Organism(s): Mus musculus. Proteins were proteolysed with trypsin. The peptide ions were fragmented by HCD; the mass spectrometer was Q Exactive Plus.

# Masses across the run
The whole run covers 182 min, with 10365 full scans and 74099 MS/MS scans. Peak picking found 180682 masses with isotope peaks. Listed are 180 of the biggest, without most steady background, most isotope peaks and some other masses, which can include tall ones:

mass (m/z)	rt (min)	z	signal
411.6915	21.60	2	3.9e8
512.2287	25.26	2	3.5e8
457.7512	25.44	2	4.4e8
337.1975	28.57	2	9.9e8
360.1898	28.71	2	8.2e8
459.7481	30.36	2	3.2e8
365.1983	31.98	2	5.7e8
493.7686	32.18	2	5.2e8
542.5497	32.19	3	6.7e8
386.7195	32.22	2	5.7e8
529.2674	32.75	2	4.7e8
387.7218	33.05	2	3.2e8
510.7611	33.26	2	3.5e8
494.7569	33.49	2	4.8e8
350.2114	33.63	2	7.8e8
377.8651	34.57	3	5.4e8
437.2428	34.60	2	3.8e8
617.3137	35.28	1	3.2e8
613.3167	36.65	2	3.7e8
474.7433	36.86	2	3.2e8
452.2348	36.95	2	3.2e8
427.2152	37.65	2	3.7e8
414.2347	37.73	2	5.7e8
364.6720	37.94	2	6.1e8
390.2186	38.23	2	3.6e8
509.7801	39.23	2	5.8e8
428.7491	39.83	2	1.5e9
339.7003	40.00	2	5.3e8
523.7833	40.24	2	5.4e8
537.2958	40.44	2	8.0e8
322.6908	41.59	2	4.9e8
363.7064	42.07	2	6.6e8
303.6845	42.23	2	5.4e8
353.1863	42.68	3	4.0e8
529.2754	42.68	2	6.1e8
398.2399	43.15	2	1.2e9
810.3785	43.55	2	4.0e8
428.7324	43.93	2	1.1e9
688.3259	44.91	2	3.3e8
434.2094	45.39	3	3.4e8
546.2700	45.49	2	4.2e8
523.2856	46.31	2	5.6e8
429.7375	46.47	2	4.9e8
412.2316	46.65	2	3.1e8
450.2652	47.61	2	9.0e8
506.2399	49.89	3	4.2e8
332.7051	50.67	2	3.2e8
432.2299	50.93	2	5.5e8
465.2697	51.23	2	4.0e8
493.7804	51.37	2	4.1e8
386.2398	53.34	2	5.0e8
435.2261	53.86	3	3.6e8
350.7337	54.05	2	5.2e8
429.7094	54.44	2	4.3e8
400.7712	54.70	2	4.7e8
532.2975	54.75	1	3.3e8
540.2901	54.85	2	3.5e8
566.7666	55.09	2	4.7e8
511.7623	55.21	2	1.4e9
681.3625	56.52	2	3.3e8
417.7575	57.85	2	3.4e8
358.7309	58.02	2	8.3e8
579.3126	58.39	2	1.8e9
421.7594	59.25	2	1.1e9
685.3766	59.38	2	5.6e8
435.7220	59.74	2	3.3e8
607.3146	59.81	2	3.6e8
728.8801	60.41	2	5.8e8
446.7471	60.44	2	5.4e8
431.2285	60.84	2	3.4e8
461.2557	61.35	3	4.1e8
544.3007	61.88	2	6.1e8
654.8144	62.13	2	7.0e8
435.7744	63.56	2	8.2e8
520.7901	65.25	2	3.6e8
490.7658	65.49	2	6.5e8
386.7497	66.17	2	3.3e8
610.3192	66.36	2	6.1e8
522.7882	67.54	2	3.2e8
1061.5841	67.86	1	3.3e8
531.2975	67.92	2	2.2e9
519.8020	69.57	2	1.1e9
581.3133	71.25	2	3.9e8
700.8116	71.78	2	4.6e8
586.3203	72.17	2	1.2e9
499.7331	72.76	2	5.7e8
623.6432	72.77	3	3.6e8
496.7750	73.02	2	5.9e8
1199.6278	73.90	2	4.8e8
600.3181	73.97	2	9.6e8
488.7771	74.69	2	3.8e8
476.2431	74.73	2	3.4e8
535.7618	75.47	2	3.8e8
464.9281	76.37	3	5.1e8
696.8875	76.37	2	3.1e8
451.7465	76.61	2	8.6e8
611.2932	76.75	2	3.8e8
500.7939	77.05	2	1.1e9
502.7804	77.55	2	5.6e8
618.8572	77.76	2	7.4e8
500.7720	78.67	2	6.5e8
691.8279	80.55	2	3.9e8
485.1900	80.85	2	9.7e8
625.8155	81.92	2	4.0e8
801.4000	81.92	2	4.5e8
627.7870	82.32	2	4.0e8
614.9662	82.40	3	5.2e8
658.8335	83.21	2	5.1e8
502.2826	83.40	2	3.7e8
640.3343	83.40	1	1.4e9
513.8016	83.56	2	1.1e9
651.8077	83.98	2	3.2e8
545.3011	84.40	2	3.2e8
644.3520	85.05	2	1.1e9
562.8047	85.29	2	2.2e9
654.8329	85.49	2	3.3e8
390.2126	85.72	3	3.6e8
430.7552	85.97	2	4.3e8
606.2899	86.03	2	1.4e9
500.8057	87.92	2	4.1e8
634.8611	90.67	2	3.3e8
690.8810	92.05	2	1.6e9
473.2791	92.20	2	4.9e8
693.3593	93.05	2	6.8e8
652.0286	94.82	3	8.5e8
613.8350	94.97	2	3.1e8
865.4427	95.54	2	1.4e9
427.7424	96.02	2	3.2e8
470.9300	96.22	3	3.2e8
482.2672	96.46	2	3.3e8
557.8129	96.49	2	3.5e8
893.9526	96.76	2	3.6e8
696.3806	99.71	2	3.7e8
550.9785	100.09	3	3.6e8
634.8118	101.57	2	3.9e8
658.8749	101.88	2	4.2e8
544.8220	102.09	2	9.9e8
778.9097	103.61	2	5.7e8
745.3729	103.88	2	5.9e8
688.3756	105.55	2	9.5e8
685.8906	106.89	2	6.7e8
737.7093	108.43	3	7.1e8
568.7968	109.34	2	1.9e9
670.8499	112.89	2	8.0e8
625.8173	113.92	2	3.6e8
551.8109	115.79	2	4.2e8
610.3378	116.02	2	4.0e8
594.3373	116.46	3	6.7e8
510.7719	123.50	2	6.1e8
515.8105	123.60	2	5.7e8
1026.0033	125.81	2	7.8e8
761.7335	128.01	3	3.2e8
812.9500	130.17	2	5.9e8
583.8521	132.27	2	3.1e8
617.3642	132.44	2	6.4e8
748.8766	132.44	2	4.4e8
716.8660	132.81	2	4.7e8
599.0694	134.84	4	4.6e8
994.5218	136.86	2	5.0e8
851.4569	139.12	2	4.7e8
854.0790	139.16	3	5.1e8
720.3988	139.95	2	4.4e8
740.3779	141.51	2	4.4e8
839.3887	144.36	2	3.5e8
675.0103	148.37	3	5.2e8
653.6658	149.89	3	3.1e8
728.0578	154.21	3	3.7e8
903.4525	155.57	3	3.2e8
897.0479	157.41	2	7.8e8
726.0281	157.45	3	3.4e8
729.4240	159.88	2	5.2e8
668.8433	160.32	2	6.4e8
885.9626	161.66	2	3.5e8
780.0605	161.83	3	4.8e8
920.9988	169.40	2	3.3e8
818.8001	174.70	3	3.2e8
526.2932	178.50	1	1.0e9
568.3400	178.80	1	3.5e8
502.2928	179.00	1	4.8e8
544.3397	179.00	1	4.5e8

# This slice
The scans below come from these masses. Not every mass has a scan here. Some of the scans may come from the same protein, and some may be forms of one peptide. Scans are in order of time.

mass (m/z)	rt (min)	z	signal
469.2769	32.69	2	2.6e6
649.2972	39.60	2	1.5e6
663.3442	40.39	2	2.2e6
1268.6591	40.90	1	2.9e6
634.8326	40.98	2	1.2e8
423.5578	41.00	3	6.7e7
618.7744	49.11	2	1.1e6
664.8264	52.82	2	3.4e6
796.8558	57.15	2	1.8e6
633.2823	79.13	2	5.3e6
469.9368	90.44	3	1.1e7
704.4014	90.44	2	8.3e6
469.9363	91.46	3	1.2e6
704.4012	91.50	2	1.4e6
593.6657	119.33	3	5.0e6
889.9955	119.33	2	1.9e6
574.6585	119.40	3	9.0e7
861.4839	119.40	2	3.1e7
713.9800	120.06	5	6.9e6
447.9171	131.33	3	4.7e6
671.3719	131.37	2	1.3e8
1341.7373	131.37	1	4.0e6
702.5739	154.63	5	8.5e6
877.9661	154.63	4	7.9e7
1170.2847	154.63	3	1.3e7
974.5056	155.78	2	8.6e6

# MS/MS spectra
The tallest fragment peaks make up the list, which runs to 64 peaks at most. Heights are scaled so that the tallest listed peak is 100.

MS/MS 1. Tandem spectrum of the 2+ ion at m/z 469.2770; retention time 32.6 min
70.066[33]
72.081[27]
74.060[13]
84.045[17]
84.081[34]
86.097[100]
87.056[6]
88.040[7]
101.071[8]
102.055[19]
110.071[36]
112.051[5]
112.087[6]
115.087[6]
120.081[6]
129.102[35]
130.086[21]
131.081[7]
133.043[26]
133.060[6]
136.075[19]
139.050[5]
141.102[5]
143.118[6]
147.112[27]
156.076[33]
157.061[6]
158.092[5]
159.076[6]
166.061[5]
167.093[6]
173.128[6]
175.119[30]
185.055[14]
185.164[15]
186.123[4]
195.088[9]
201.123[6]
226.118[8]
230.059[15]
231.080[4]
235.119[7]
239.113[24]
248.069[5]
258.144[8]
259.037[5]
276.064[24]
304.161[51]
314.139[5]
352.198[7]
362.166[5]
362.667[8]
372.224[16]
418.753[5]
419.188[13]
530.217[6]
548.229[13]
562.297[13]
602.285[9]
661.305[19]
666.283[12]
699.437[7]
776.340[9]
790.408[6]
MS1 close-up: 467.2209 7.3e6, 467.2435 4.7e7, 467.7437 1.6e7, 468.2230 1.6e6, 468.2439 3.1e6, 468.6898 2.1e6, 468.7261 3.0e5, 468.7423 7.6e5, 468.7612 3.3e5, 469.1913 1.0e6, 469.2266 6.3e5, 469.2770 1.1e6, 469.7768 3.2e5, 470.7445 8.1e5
Assigned peaks: 147.112 y1 | 372.224 y3 | 699.437 y6 | 418.753 y7^2+ | 239.113 b2 | 352.198 b3 | 129.102 y1-H2O | 130.086 y1-NH3 | 258.144 y2-NH3 | 74.060 a1 | 70.066 immonium P | 84.045 immonium Q-NH3 | 84.081 immonium K-NH3 | 86.097 immonium L/I | 101.071 immonium Q | 110.071 immonium H
Peptide: THILTPQK
Confidence in the match: 95%

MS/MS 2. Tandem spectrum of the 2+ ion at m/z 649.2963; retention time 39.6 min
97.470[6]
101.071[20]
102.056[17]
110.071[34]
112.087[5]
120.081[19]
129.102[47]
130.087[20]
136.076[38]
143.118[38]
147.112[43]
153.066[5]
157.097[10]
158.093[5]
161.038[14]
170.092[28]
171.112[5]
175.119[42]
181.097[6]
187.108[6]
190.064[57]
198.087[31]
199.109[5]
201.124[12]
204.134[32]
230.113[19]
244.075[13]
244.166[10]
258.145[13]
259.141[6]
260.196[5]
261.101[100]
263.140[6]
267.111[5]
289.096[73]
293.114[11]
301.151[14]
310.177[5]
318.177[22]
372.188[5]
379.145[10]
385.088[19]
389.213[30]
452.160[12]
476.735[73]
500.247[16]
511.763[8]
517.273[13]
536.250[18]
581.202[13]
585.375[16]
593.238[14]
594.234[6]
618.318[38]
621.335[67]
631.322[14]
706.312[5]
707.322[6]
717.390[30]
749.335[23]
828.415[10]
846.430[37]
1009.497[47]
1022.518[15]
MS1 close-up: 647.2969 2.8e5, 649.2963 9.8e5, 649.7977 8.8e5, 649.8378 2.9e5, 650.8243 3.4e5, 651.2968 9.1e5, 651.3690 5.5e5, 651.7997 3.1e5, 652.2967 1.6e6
Assigned peaks: 147.112 y1 | 204.134 y2 | 318.177 y3 | 389.213 y4 | 517.273 y5 | 259.141 y5^2+ | 618.318 y6 | 717.390 y7 | 846.430 y8 | 1009.497 y9 | 289.096 b2 | 452.160 b3 | 581.202 b4 | 129.102 y1-H2O | 130.087 y1-NH3 | 187.108 y2-NH3 | 301.151 y3-NH3 | 372.188 y4-NH3 | 500.247 y5-NH3 | 828.415 y8-H2O | 190.064 a1 | 261.101 a2 | 201.124 int VT | 230.113 int TQ | 293.114 int YE | 101.071 immonium Q | 102.056 immonium E | 136.076 immonium Y
Peptide: (cam)-C(cam)AYEVTQANGK
Confidence in the match: 70%

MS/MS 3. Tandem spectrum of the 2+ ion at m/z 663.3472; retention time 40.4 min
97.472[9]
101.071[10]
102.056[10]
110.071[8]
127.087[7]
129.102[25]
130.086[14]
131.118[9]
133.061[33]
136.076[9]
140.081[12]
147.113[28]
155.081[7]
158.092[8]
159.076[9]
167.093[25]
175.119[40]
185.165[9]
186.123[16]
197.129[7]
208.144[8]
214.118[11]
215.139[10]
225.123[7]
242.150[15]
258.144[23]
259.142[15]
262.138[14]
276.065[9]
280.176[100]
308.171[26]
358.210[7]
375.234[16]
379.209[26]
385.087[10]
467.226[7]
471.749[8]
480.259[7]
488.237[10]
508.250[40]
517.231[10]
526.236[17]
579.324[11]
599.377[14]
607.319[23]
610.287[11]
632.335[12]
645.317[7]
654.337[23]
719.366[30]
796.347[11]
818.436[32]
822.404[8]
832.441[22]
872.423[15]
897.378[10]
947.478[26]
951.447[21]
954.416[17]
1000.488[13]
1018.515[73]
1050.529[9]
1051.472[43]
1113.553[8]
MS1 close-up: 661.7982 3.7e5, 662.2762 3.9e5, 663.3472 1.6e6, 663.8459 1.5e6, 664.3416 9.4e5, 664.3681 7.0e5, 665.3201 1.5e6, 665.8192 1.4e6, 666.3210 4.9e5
Assigned peaks: 175.119 y1 | 375.234 y3 | 632.335 y5 | 719.366 y6 | 818.436 y7 | 947.478 y8 | 1018.515 y9 | 308.171 b2 | 379.209 b3 | 508.250 b4 | 607.319 b5 | 822.404 b7 | 951.447 b8 | 1050.529 b9 | 158.092 y1-NH3 | 259.142 y2-NH3 | 358.210 y3-NH3 | 467.226 b8-H2O^2+ | 167.093 a1 | 280.176 a2 | 480.259 a4 | 579.324 a5 | 654.337 p-H2O^2+ | 101.071 immonium Q | 102.056 immonium E | 110.071 immonium H
Peptide: (cam)-HIAEVSQEVTR
Confidence in the match: 45%
Other contenders: H(cam)IAEVSQEVTR [25%]
The peaks do not settle the modification site.

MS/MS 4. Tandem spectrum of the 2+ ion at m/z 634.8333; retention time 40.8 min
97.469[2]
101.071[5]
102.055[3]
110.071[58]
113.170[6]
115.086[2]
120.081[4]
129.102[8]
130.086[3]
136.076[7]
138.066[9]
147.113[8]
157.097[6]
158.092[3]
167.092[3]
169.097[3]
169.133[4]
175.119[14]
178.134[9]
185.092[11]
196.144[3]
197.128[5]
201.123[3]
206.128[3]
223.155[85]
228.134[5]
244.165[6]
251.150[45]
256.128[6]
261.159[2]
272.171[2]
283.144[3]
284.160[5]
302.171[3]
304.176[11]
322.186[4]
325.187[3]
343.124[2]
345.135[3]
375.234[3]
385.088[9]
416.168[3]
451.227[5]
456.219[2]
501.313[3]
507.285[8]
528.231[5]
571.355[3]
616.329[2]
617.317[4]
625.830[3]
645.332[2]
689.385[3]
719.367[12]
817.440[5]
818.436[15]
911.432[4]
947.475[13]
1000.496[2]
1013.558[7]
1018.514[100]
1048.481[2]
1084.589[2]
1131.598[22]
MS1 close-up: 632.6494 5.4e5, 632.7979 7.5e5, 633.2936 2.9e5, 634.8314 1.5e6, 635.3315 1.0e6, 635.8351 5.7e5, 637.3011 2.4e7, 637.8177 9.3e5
Assigned peaks: 175.119 y1 | 375.234 y3 | 719.367 y6 | 818.436 y7 | 947.475 y8 | 1018.514 y9 | 1131.598 y10 | 251.150 b2 | 322.186 b3 | 451.227 b4 | 158.092 y1-NH3 | 1000.496 y9-H2O | 304.176 b3-H2O | 223.155 a2 | 625.830 p-H2O^2+ | 201.123 int VT | 101.071 immonium Q | 102.055 immonium E | 110.071 immonium H
Peptide: HIAEVSQEVTR
Confidence in the match: 99%

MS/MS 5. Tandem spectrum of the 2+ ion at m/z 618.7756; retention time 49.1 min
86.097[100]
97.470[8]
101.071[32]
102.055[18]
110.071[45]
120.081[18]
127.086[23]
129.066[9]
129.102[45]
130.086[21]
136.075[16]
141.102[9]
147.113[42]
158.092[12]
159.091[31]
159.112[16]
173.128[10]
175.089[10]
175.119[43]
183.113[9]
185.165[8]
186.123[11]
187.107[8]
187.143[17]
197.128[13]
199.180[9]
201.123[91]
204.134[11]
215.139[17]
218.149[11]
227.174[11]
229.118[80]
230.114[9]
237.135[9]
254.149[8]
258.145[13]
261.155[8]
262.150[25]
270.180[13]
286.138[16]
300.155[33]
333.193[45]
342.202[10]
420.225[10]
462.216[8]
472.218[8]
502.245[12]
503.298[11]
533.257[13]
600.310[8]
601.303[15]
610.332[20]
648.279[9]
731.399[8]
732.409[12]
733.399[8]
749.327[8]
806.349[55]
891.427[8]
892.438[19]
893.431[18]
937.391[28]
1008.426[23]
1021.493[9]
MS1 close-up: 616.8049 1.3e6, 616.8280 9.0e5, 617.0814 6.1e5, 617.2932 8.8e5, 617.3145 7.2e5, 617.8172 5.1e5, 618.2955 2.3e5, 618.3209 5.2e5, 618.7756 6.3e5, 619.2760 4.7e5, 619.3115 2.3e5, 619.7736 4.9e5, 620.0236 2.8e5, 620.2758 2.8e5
Assigned peaks: 147.113 y1 | 462.216 y4 | 533.257 y5 | 648.279 y6 | 749.327 y7 | 806.349 y8 | 937.391 y9 | 1008.426 y10 | 229.118 b2 | 300.155 b3 | 129.102 y1-H2O | 130.086 y1-NH3 | 258.145 y2-H2O | 201.123 a2 | 86.097 immonium L/I | 102.055 immonium E
Peptide: DLAMGTDAEGEK
Confidence in the match: 99%

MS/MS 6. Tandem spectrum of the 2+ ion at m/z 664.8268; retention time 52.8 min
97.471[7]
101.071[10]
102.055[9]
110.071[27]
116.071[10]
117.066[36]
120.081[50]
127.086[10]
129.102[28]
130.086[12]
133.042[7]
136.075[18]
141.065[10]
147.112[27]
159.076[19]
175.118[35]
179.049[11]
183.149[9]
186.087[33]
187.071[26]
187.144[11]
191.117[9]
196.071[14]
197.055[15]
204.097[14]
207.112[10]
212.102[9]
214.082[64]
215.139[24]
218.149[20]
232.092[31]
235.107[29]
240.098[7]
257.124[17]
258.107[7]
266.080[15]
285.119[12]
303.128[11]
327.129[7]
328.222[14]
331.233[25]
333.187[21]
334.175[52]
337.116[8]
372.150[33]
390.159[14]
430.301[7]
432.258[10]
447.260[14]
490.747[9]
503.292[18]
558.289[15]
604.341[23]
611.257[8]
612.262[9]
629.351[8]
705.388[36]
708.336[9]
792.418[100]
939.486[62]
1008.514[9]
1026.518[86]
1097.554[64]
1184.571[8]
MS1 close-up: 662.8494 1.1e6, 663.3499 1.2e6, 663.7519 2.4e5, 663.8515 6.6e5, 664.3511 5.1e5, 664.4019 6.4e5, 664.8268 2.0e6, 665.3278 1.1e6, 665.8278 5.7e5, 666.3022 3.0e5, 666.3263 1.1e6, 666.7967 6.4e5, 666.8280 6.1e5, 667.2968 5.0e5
Assigned peaks: 175.118 y1 | 333.187 y3 | 432.258 y4 | 503.292 y5 | 604.341 y6 | 705.388 y7 | 792.418 y8 | 939.486 y9 | 1026.518 y10 | 1097.554 y11 | 232.092 b2 | 303.128 b3 | 390.159 b4 | 1008.514 y10-H2O | 214.082 b2-H2O | 285.119 b3-H2O | 372.150 b4-H2O | 117.066 a1 | 204.097 a2 | 141.065 int SA-H2O | 159.076 int SA | 207.112 int SF-CO | 235.107 int SF | 120.081 immonium F
Peptide: (cam)-SSASFSTTAVSAR
Confidence in the match: 70%

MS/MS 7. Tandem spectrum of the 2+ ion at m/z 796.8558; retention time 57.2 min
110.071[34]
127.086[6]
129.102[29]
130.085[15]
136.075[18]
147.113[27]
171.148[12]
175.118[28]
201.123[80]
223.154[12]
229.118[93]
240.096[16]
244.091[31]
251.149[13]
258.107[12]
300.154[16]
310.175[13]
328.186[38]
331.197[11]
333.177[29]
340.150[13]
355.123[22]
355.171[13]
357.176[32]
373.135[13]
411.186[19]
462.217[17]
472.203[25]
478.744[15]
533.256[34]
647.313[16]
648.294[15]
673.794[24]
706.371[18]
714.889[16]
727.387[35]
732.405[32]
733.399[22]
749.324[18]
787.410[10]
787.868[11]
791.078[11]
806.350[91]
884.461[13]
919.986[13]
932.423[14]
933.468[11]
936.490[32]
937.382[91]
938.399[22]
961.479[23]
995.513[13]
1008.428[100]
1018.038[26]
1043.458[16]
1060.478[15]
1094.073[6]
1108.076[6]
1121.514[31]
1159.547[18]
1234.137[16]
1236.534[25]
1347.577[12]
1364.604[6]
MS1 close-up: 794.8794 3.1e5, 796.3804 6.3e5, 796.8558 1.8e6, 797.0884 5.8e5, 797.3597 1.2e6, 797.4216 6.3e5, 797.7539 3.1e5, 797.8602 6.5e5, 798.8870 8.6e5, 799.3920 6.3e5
Compared with scan 5, this peptide measures about 356.16 Da heavier. Recurring here: that scan's y1, y4, y5, y7, y8, y9 and y10.
Assigned peaks: 147.113 y1 | 333.177 y3 | 462.217 y4 | 533.256 y5 | 749.324 y7 | 806.350 y8 | 937.382 y9 | 1008.428 y10 | 1121.514 y11 | 1236.534 y12 | 1364.604 y13 | 229.118 b2 | 357.176 b3 | 472.203 b4 | 129.102 y1-H2O | 130.085 y1-NH3 | 1347.577 y13-NH3 | 673.794 y13-H2O^2+ | 340.150 b3-NH3 | 201.123 a2 | 240.096 int EQ-H2O | 244.091 int QD | 258.107 int EQ | 300.154 int DLA | 355.123 int EQD-H2O | 373.135 int EQD
Peptide: VEQDLAMGTDAEGEK
Confidence in the match: 99%

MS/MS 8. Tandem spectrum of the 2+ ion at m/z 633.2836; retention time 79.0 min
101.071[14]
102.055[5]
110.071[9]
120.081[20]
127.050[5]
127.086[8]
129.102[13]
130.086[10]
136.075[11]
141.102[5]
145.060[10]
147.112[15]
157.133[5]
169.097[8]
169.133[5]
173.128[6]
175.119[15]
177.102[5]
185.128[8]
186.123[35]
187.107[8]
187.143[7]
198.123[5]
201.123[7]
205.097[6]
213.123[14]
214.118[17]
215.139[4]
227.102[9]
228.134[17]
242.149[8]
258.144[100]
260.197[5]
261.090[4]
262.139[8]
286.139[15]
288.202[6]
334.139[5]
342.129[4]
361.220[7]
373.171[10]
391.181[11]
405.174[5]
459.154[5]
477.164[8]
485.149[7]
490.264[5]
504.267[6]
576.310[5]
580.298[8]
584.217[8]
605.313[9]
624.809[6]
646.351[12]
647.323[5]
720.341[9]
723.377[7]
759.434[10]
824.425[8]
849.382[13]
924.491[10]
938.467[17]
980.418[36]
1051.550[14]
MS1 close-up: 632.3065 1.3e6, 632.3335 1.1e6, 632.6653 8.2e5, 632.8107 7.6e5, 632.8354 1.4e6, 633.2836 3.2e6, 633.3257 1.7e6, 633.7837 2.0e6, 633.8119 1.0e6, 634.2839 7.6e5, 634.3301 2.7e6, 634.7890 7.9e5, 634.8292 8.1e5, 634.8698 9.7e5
Assigned peaks: 147.112 y1 | 262.139 y2 | 391.181 y3 | 504.267 y4 | 605.313 y5 | 720.341 y6 | 849.382 y7 | 980.418 y8 | 286.139 b2 | 129.102 y1-H2O | 130.086 y1-NH3 | 373.171 y3-H2O | 145.060 a1 | 258.144 a2 | 477.164 int MEDT | 102.055 immonium E
Peptide: (cam)-DIMEDTIEDK
Confidence in the match: 60%
Other contenders: D(cam)IMEDTIEDK [10%]
The peaks do not settle the modification site.

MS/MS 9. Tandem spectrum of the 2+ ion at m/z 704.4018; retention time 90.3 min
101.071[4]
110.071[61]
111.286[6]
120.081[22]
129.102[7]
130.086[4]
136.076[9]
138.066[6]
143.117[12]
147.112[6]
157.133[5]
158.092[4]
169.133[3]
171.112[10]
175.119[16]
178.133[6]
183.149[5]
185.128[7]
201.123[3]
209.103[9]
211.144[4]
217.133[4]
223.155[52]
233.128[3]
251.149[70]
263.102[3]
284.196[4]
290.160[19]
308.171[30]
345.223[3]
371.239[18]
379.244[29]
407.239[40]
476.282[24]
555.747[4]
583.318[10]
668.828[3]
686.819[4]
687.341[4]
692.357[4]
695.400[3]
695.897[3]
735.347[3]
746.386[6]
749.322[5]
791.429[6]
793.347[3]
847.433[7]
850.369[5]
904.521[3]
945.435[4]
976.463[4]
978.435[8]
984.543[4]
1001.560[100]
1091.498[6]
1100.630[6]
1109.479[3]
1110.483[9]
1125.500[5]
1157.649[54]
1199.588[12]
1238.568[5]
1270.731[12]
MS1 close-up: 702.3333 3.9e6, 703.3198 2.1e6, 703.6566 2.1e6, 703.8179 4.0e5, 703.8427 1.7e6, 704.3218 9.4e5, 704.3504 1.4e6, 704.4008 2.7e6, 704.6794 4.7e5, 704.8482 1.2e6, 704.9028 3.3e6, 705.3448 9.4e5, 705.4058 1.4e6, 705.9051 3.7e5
Assigned peaks: 175.119 y1 | 476.282 y4 | 692.357 y6 | 791.429 y7 | 1001.560 y9 | 1100.630 y10 | 1157.649 y11 | 1270.731 y12 | 251.149 b2 | 308.171 b3 | 407.239 b4 | 158.092 y1-NH3 | 371.239 y3-H2O | 290.160 b3-H2O | 223.155 a2 | 379.244 a4 | 695.400 p-H2O^2+ | 143.117 int LG-CO | 171.112 int LG | 183.149 int PI-CO | 201.123 int VT | 211.144 int PI | 110.071 immonium H | 695.897 p-H2O^2+ 13C
Peptide: HLGVPIVTDSTLR
Confidence in the match: 99%

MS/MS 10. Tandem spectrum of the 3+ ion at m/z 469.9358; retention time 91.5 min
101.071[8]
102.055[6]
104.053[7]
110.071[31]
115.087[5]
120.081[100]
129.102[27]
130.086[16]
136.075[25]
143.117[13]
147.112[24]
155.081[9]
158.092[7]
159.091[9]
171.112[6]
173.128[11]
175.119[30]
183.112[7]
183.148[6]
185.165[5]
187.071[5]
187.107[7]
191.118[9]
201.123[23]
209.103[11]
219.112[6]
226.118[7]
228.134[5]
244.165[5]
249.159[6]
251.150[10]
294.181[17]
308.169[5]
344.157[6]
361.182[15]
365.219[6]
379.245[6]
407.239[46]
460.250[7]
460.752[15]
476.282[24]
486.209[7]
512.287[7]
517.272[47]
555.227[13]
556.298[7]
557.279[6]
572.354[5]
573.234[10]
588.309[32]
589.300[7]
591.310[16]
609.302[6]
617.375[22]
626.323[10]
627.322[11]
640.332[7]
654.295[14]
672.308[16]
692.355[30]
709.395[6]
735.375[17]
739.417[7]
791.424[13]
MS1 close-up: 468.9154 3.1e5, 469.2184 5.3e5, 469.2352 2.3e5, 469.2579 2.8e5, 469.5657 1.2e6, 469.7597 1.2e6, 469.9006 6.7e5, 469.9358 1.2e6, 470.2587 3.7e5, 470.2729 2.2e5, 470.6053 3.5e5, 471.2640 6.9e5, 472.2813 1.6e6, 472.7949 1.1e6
Same neutral mass as scan 9, in a different charge state. Shared peaks include that scan's b2, b3, b4, y1, y4, y6 and y7.
Assigned peaks: 175.119 y1 | 476.282 y4 | 591.310 y5 | 692.355 y6 | 791.424 y7 | 251.150 b2 | 308.169 b3 | 407.239 b4 | 617.375 b6 | 158.092 y1-NH3 | 379.245 a4 | 110.071 immonium H
Peptide: HLGVPIVTDSTLR
Confidence in the match: 99%

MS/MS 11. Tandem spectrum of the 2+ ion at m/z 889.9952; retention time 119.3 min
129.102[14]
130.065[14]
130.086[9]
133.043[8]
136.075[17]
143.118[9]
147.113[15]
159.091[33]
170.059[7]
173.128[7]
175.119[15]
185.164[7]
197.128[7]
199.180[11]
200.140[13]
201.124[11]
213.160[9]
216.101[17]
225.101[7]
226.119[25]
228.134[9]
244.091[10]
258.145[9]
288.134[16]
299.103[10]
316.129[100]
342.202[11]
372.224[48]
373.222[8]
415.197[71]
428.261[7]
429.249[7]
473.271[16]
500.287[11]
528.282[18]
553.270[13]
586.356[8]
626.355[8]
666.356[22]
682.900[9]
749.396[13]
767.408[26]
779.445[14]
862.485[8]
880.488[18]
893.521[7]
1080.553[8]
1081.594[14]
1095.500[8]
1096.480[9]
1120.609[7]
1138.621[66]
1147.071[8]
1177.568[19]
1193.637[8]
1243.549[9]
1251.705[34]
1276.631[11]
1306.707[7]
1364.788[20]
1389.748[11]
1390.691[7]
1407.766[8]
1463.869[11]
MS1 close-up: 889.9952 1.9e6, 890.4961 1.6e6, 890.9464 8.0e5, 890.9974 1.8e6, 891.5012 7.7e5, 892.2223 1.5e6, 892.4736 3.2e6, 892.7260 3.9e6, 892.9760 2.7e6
Against scan 1, this peptide measures about 841.44 Da heavier. Shared peaks include that scan's y1 and y3. Moved by the same mass: scan 1's b2 to 1080.553 (b9 here), b3 to 1193.637 (b10 here).
Assigned peaks: 147.113 y1 | 372.224 y3 | 473.271 y4 | 586.356 y5 | 893.521 y7 | 1081.594 y9 | 1138.621 y10 | 1251.705 y11 | 626.355 y11^2+ | 1364.788 y12 | 682.900 y12^2+ | 1463.869 y13 | 316.129 b2 | 415.197 b3 | 528.282 b4 | 1080.553 b9 | 1193.637 b10 | 1306.707 b11 | 1407.766 b12 | 129.102 y1-H2O | 130.086 y1-NH3 | 258.145 y2-NH3 | 1120.609 y10-H2O | 767.408 b7-H2O | 1389.748 b12-H2O | 288.134 a2 | 500.287 a4 | 185.164 int VL-CO | 213.160 int VL | 226.119 int PQ | 342.202 int EVL | 159.091 immonium W
Peptide: WEVLIGSTH(cam)ILTPQK
Confidence in the match: 90%

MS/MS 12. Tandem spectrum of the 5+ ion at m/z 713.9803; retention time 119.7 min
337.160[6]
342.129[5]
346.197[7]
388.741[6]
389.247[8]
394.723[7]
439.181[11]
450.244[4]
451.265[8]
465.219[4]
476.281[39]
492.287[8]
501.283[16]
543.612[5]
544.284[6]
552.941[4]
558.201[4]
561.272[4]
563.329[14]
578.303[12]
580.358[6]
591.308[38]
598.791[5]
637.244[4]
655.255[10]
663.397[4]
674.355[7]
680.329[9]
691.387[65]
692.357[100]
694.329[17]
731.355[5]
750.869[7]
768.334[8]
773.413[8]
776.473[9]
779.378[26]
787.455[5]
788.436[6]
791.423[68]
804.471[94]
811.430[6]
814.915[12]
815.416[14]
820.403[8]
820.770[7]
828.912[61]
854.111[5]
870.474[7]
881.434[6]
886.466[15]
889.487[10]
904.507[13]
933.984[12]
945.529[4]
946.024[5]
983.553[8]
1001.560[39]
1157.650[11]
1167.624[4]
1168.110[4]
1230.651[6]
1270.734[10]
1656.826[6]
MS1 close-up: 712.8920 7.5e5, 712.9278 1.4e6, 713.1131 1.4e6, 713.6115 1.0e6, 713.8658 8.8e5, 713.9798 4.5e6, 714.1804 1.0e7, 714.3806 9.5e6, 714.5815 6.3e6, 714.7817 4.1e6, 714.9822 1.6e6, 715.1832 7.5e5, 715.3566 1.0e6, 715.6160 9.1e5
Assigned peaks: none made
Peptide: no confident match

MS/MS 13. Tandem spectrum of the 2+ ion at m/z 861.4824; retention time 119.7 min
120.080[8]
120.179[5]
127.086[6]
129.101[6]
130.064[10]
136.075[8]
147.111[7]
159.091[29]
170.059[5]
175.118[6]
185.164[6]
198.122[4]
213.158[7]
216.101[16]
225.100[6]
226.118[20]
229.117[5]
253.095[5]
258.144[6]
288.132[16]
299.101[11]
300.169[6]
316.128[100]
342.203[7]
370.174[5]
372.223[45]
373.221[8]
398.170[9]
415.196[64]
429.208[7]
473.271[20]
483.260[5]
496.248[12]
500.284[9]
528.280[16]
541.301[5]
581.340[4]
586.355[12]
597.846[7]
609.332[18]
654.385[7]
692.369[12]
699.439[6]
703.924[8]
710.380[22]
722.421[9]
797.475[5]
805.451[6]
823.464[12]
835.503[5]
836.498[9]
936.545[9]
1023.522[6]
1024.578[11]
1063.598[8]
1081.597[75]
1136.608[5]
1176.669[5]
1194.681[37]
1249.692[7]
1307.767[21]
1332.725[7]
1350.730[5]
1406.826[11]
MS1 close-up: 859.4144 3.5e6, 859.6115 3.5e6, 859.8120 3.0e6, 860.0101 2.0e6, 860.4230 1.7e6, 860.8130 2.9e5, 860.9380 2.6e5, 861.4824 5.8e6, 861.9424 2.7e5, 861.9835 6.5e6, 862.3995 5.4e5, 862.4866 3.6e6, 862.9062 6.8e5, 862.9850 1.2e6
Relative to scan 11, the neutral mass is about 57.03 Da lighter. The peaks in common include scan 11's b2, b3, b4, y1, y3, y4 and y5. Shifted by that mass: that scan's b9 to 1023.522, b10 to 1136.608, b11 to 1249.692, b12 to 1350.730, y7 to 836.498.
Assigned peaks: 147.111 y1 | 372.223 y3 | 473.271 y4 | 586.355 y5 | 699.439 y6 | 836.498 y7 | 1024.578 y9 | 1081.597 y10 | 541.301 y10^2+ | 1194.681 y11 | 597.846 y11^2+ | 1307.767 y12 | 654.385 y12^2+ | 1406.826 y13 | 703.924 y13^2+ | 316.128 b2 | 415.196 b3 | 528.280 b4 | 1023.522 b9 | 1136.608 b10 | 1249.692 b11 | 1350.730 b12 | 129.101 y1-H2O | 258.144 y2-NH3 | 1176.669 y11-H2O | 1332.725 b12-H2O | 288.132 a2 | 500.284 a4 | 185.164 int VL-CO | 198.122 int PQ-CO | 213.158 int VL | 226.118 int PQ | 229.117 int EV | 342.203 int EVL | 159.091 immonium W
Peptide: WEVLIGSTHILTPQK
Confidence in the match: 99%

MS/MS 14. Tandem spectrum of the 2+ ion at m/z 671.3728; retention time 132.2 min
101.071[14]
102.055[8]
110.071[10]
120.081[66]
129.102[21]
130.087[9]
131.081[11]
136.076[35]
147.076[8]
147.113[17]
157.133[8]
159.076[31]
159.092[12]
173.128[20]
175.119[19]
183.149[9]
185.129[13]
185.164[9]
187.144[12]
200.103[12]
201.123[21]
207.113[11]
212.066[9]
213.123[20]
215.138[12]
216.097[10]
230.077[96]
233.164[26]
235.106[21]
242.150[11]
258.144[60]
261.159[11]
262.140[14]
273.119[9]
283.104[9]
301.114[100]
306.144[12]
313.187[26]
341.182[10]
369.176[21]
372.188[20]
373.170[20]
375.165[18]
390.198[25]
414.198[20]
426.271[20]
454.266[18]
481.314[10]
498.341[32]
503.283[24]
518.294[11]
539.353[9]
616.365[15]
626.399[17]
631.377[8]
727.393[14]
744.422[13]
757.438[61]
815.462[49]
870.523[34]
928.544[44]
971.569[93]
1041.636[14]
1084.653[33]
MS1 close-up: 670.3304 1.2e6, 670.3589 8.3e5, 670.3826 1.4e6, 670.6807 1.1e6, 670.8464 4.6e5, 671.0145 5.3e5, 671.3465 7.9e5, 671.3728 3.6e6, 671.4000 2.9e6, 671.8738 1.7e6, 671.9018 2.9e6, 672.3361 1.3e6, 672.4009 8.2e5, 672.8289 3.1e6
Assigned peaks: 147.113 y1 | 262.140 y2 | 390.198 y3 | 503.283 y4 | 616.365 y5 | 744.422 y6 | 815.462 y7 | 928.544 y8 | 1041.636 y9 | 230.077 b2 | 301.114 b3 | 414.198 b4 | 129.102 y1-H2O | 130.087 y1-NH3 | 372.188 y3-H2O | 373.170 y3-NH3 | 727.393 y6-NH3 | 212.066 b2-H2O | 283.104 b3-H2O | 273.119 a3 | 313.187 int LAQ | 426.271 int LLAQ | 101.071 immonium Q
Peptide: DNALLAQLIQDK
Confidence in the match: 99%

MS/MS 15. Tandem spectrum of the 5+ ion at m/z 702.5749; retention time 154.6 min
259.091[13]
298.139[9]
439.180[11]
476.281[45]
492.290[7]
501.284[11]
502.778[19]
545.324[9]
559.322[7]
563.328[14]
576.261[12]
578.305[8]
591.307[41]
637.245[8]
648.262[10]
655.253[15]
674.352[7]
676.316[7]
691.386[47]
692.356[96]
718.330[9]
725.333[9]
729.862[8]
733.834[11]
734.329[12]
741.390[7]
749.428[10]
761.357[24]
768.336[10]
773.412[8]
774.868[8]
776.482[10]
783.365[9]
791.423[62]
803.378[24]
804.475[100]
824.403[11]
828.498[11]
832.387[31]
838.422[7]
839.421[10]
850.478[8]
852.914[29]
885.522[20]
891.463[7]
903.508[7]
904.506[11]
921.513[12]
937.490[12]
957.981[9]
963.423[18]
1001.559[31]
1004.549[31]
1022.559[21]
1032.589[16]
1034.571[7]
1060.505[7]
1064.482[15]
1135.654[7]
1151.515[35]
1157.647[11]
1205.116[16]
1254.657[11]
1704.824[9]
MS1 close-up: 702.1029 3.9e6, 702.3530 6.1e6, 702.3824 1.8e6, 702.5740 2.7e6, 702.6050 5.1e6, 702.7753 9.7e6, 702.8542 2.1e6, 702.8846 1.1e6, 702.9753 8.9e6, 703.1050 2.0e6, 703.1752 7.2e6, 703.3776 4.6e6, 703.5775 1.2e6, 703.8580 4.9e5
Relative to scan 9, the neutral mass is about 2101.05 Da heavier. The peaks in common include that scan's y4, y6, y7, y9 and y11.
Assigned peaks: 476.281 y4 | 591.307 y5 | 692.356 y6 | 791.423 y7 | 904.506 y8 | 1001.559 y9 | 501.284 y9^2+ | 1157.647 y11 | 492.290 b4 | 563.328 b5 | 691.386 b6 | 804.475 b7 | 729.862 b13^2+ | 1205.116 b22^2+ | 773.412 y7-H2O | 439.180 int PPED | 655.253 int PPEDSE
Peptide: LIQHAQIPPEDSEIITNMAHLGVPIVTDSTLR
Confidence in the match: 90%
Likely co-fragmented peptide: EEIFGPVMQILK [z=2] - 259.091 b2 | 576.261 b5 | 828.498 y7 | 885.522 y8 | 1032.589 y9

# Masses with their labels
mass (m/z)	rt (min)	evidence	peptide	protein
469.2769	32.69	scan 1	THILTPQK	Stxbp1
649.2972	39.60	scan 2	(cam)-C(cam)AYEVTQANGK (uncertain)	Stxbp1, if the peptide is right
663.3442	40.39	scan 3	(cam)-HIAEVSQEVTR (only a guess)	Stxbp1, if the peptide is right
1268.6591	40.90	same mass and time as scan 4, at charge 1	HIAEVSQEVTR	Stxbp1
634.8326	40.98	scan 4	HIAEVSQEVTR	Stxbp1
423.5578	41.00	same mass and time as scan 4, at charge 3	HIAEVSQEVTR	Stxbp1
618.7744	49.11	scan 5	DLAMGTDAEGEK	Stxbp1
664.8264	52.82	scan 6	(cam)-SSASFSTTAVSAR (uncertain)	Stxbp1, if the peptide is right
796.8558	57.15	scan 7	VEQDLAMGTDAEGEK	Stxbp1
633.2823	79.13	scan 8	(cam)-DIMEDTIEDK (uncertain)	Stxbp1, if the peptide is right
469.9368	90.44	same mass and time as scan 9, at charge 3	HLGVPIVTDSTLR	Stxbp1
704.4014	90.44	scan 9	HLGVPIVTDSTLR	Stxbp1
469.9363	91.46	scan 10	HLGVPIVTDSTLR	Stxbp1
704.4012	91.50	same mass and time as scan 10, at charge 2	HLGVPIVTDSTLR	Stxbp1
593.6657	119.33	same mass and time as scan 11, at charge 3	WEVLIGSTH(cam)ILTPQK	Stxbp1
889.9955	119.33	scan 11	WEVLIGSTH(cam)ILTPQK	Stxbp1
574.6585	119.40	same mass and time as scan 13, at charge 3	WEVLIGSTHILTPQK	Stxbp1
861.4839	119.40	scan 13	WEVLIGSTHILTPQK	Stxbp1
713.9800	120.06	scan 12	no label	-
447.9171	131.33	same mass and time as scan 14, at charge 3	DNALLAQLIQDK	Stxbp1
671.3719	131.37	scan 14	DNALLAQLIQDK	Stxbp1
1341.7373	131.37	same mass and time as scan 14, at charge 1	DNALLAQLIQDK	Stxbp1
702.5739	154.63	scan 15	LIQHAQIPPEDSEIITNMAHLGVPIVTDSTLR	Stxbp1
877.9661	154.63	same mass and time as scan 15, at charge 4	LIQHAQIPPEDSEIITNMAHLGVPIVTDSTLR	Stxbp1
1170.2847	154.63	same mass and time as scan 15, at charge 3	LIQHAQIPPEDSEIITNMAHLGVPIVTDSTLR	Stxbp1
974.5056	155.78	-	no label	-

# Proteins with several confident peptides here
- Scans 1, 4, 5, 7, 9, 10, 11, 13, 14 and 15: 8 peptides of Syntaxin-binding protein 1 (Stxbp1, O08599). These scans cover residues 197-208, 295-305, 368-382, 426-457 and 563-577 of its 594 residues. Scans 2, 3, 6 and 8 may belong here too.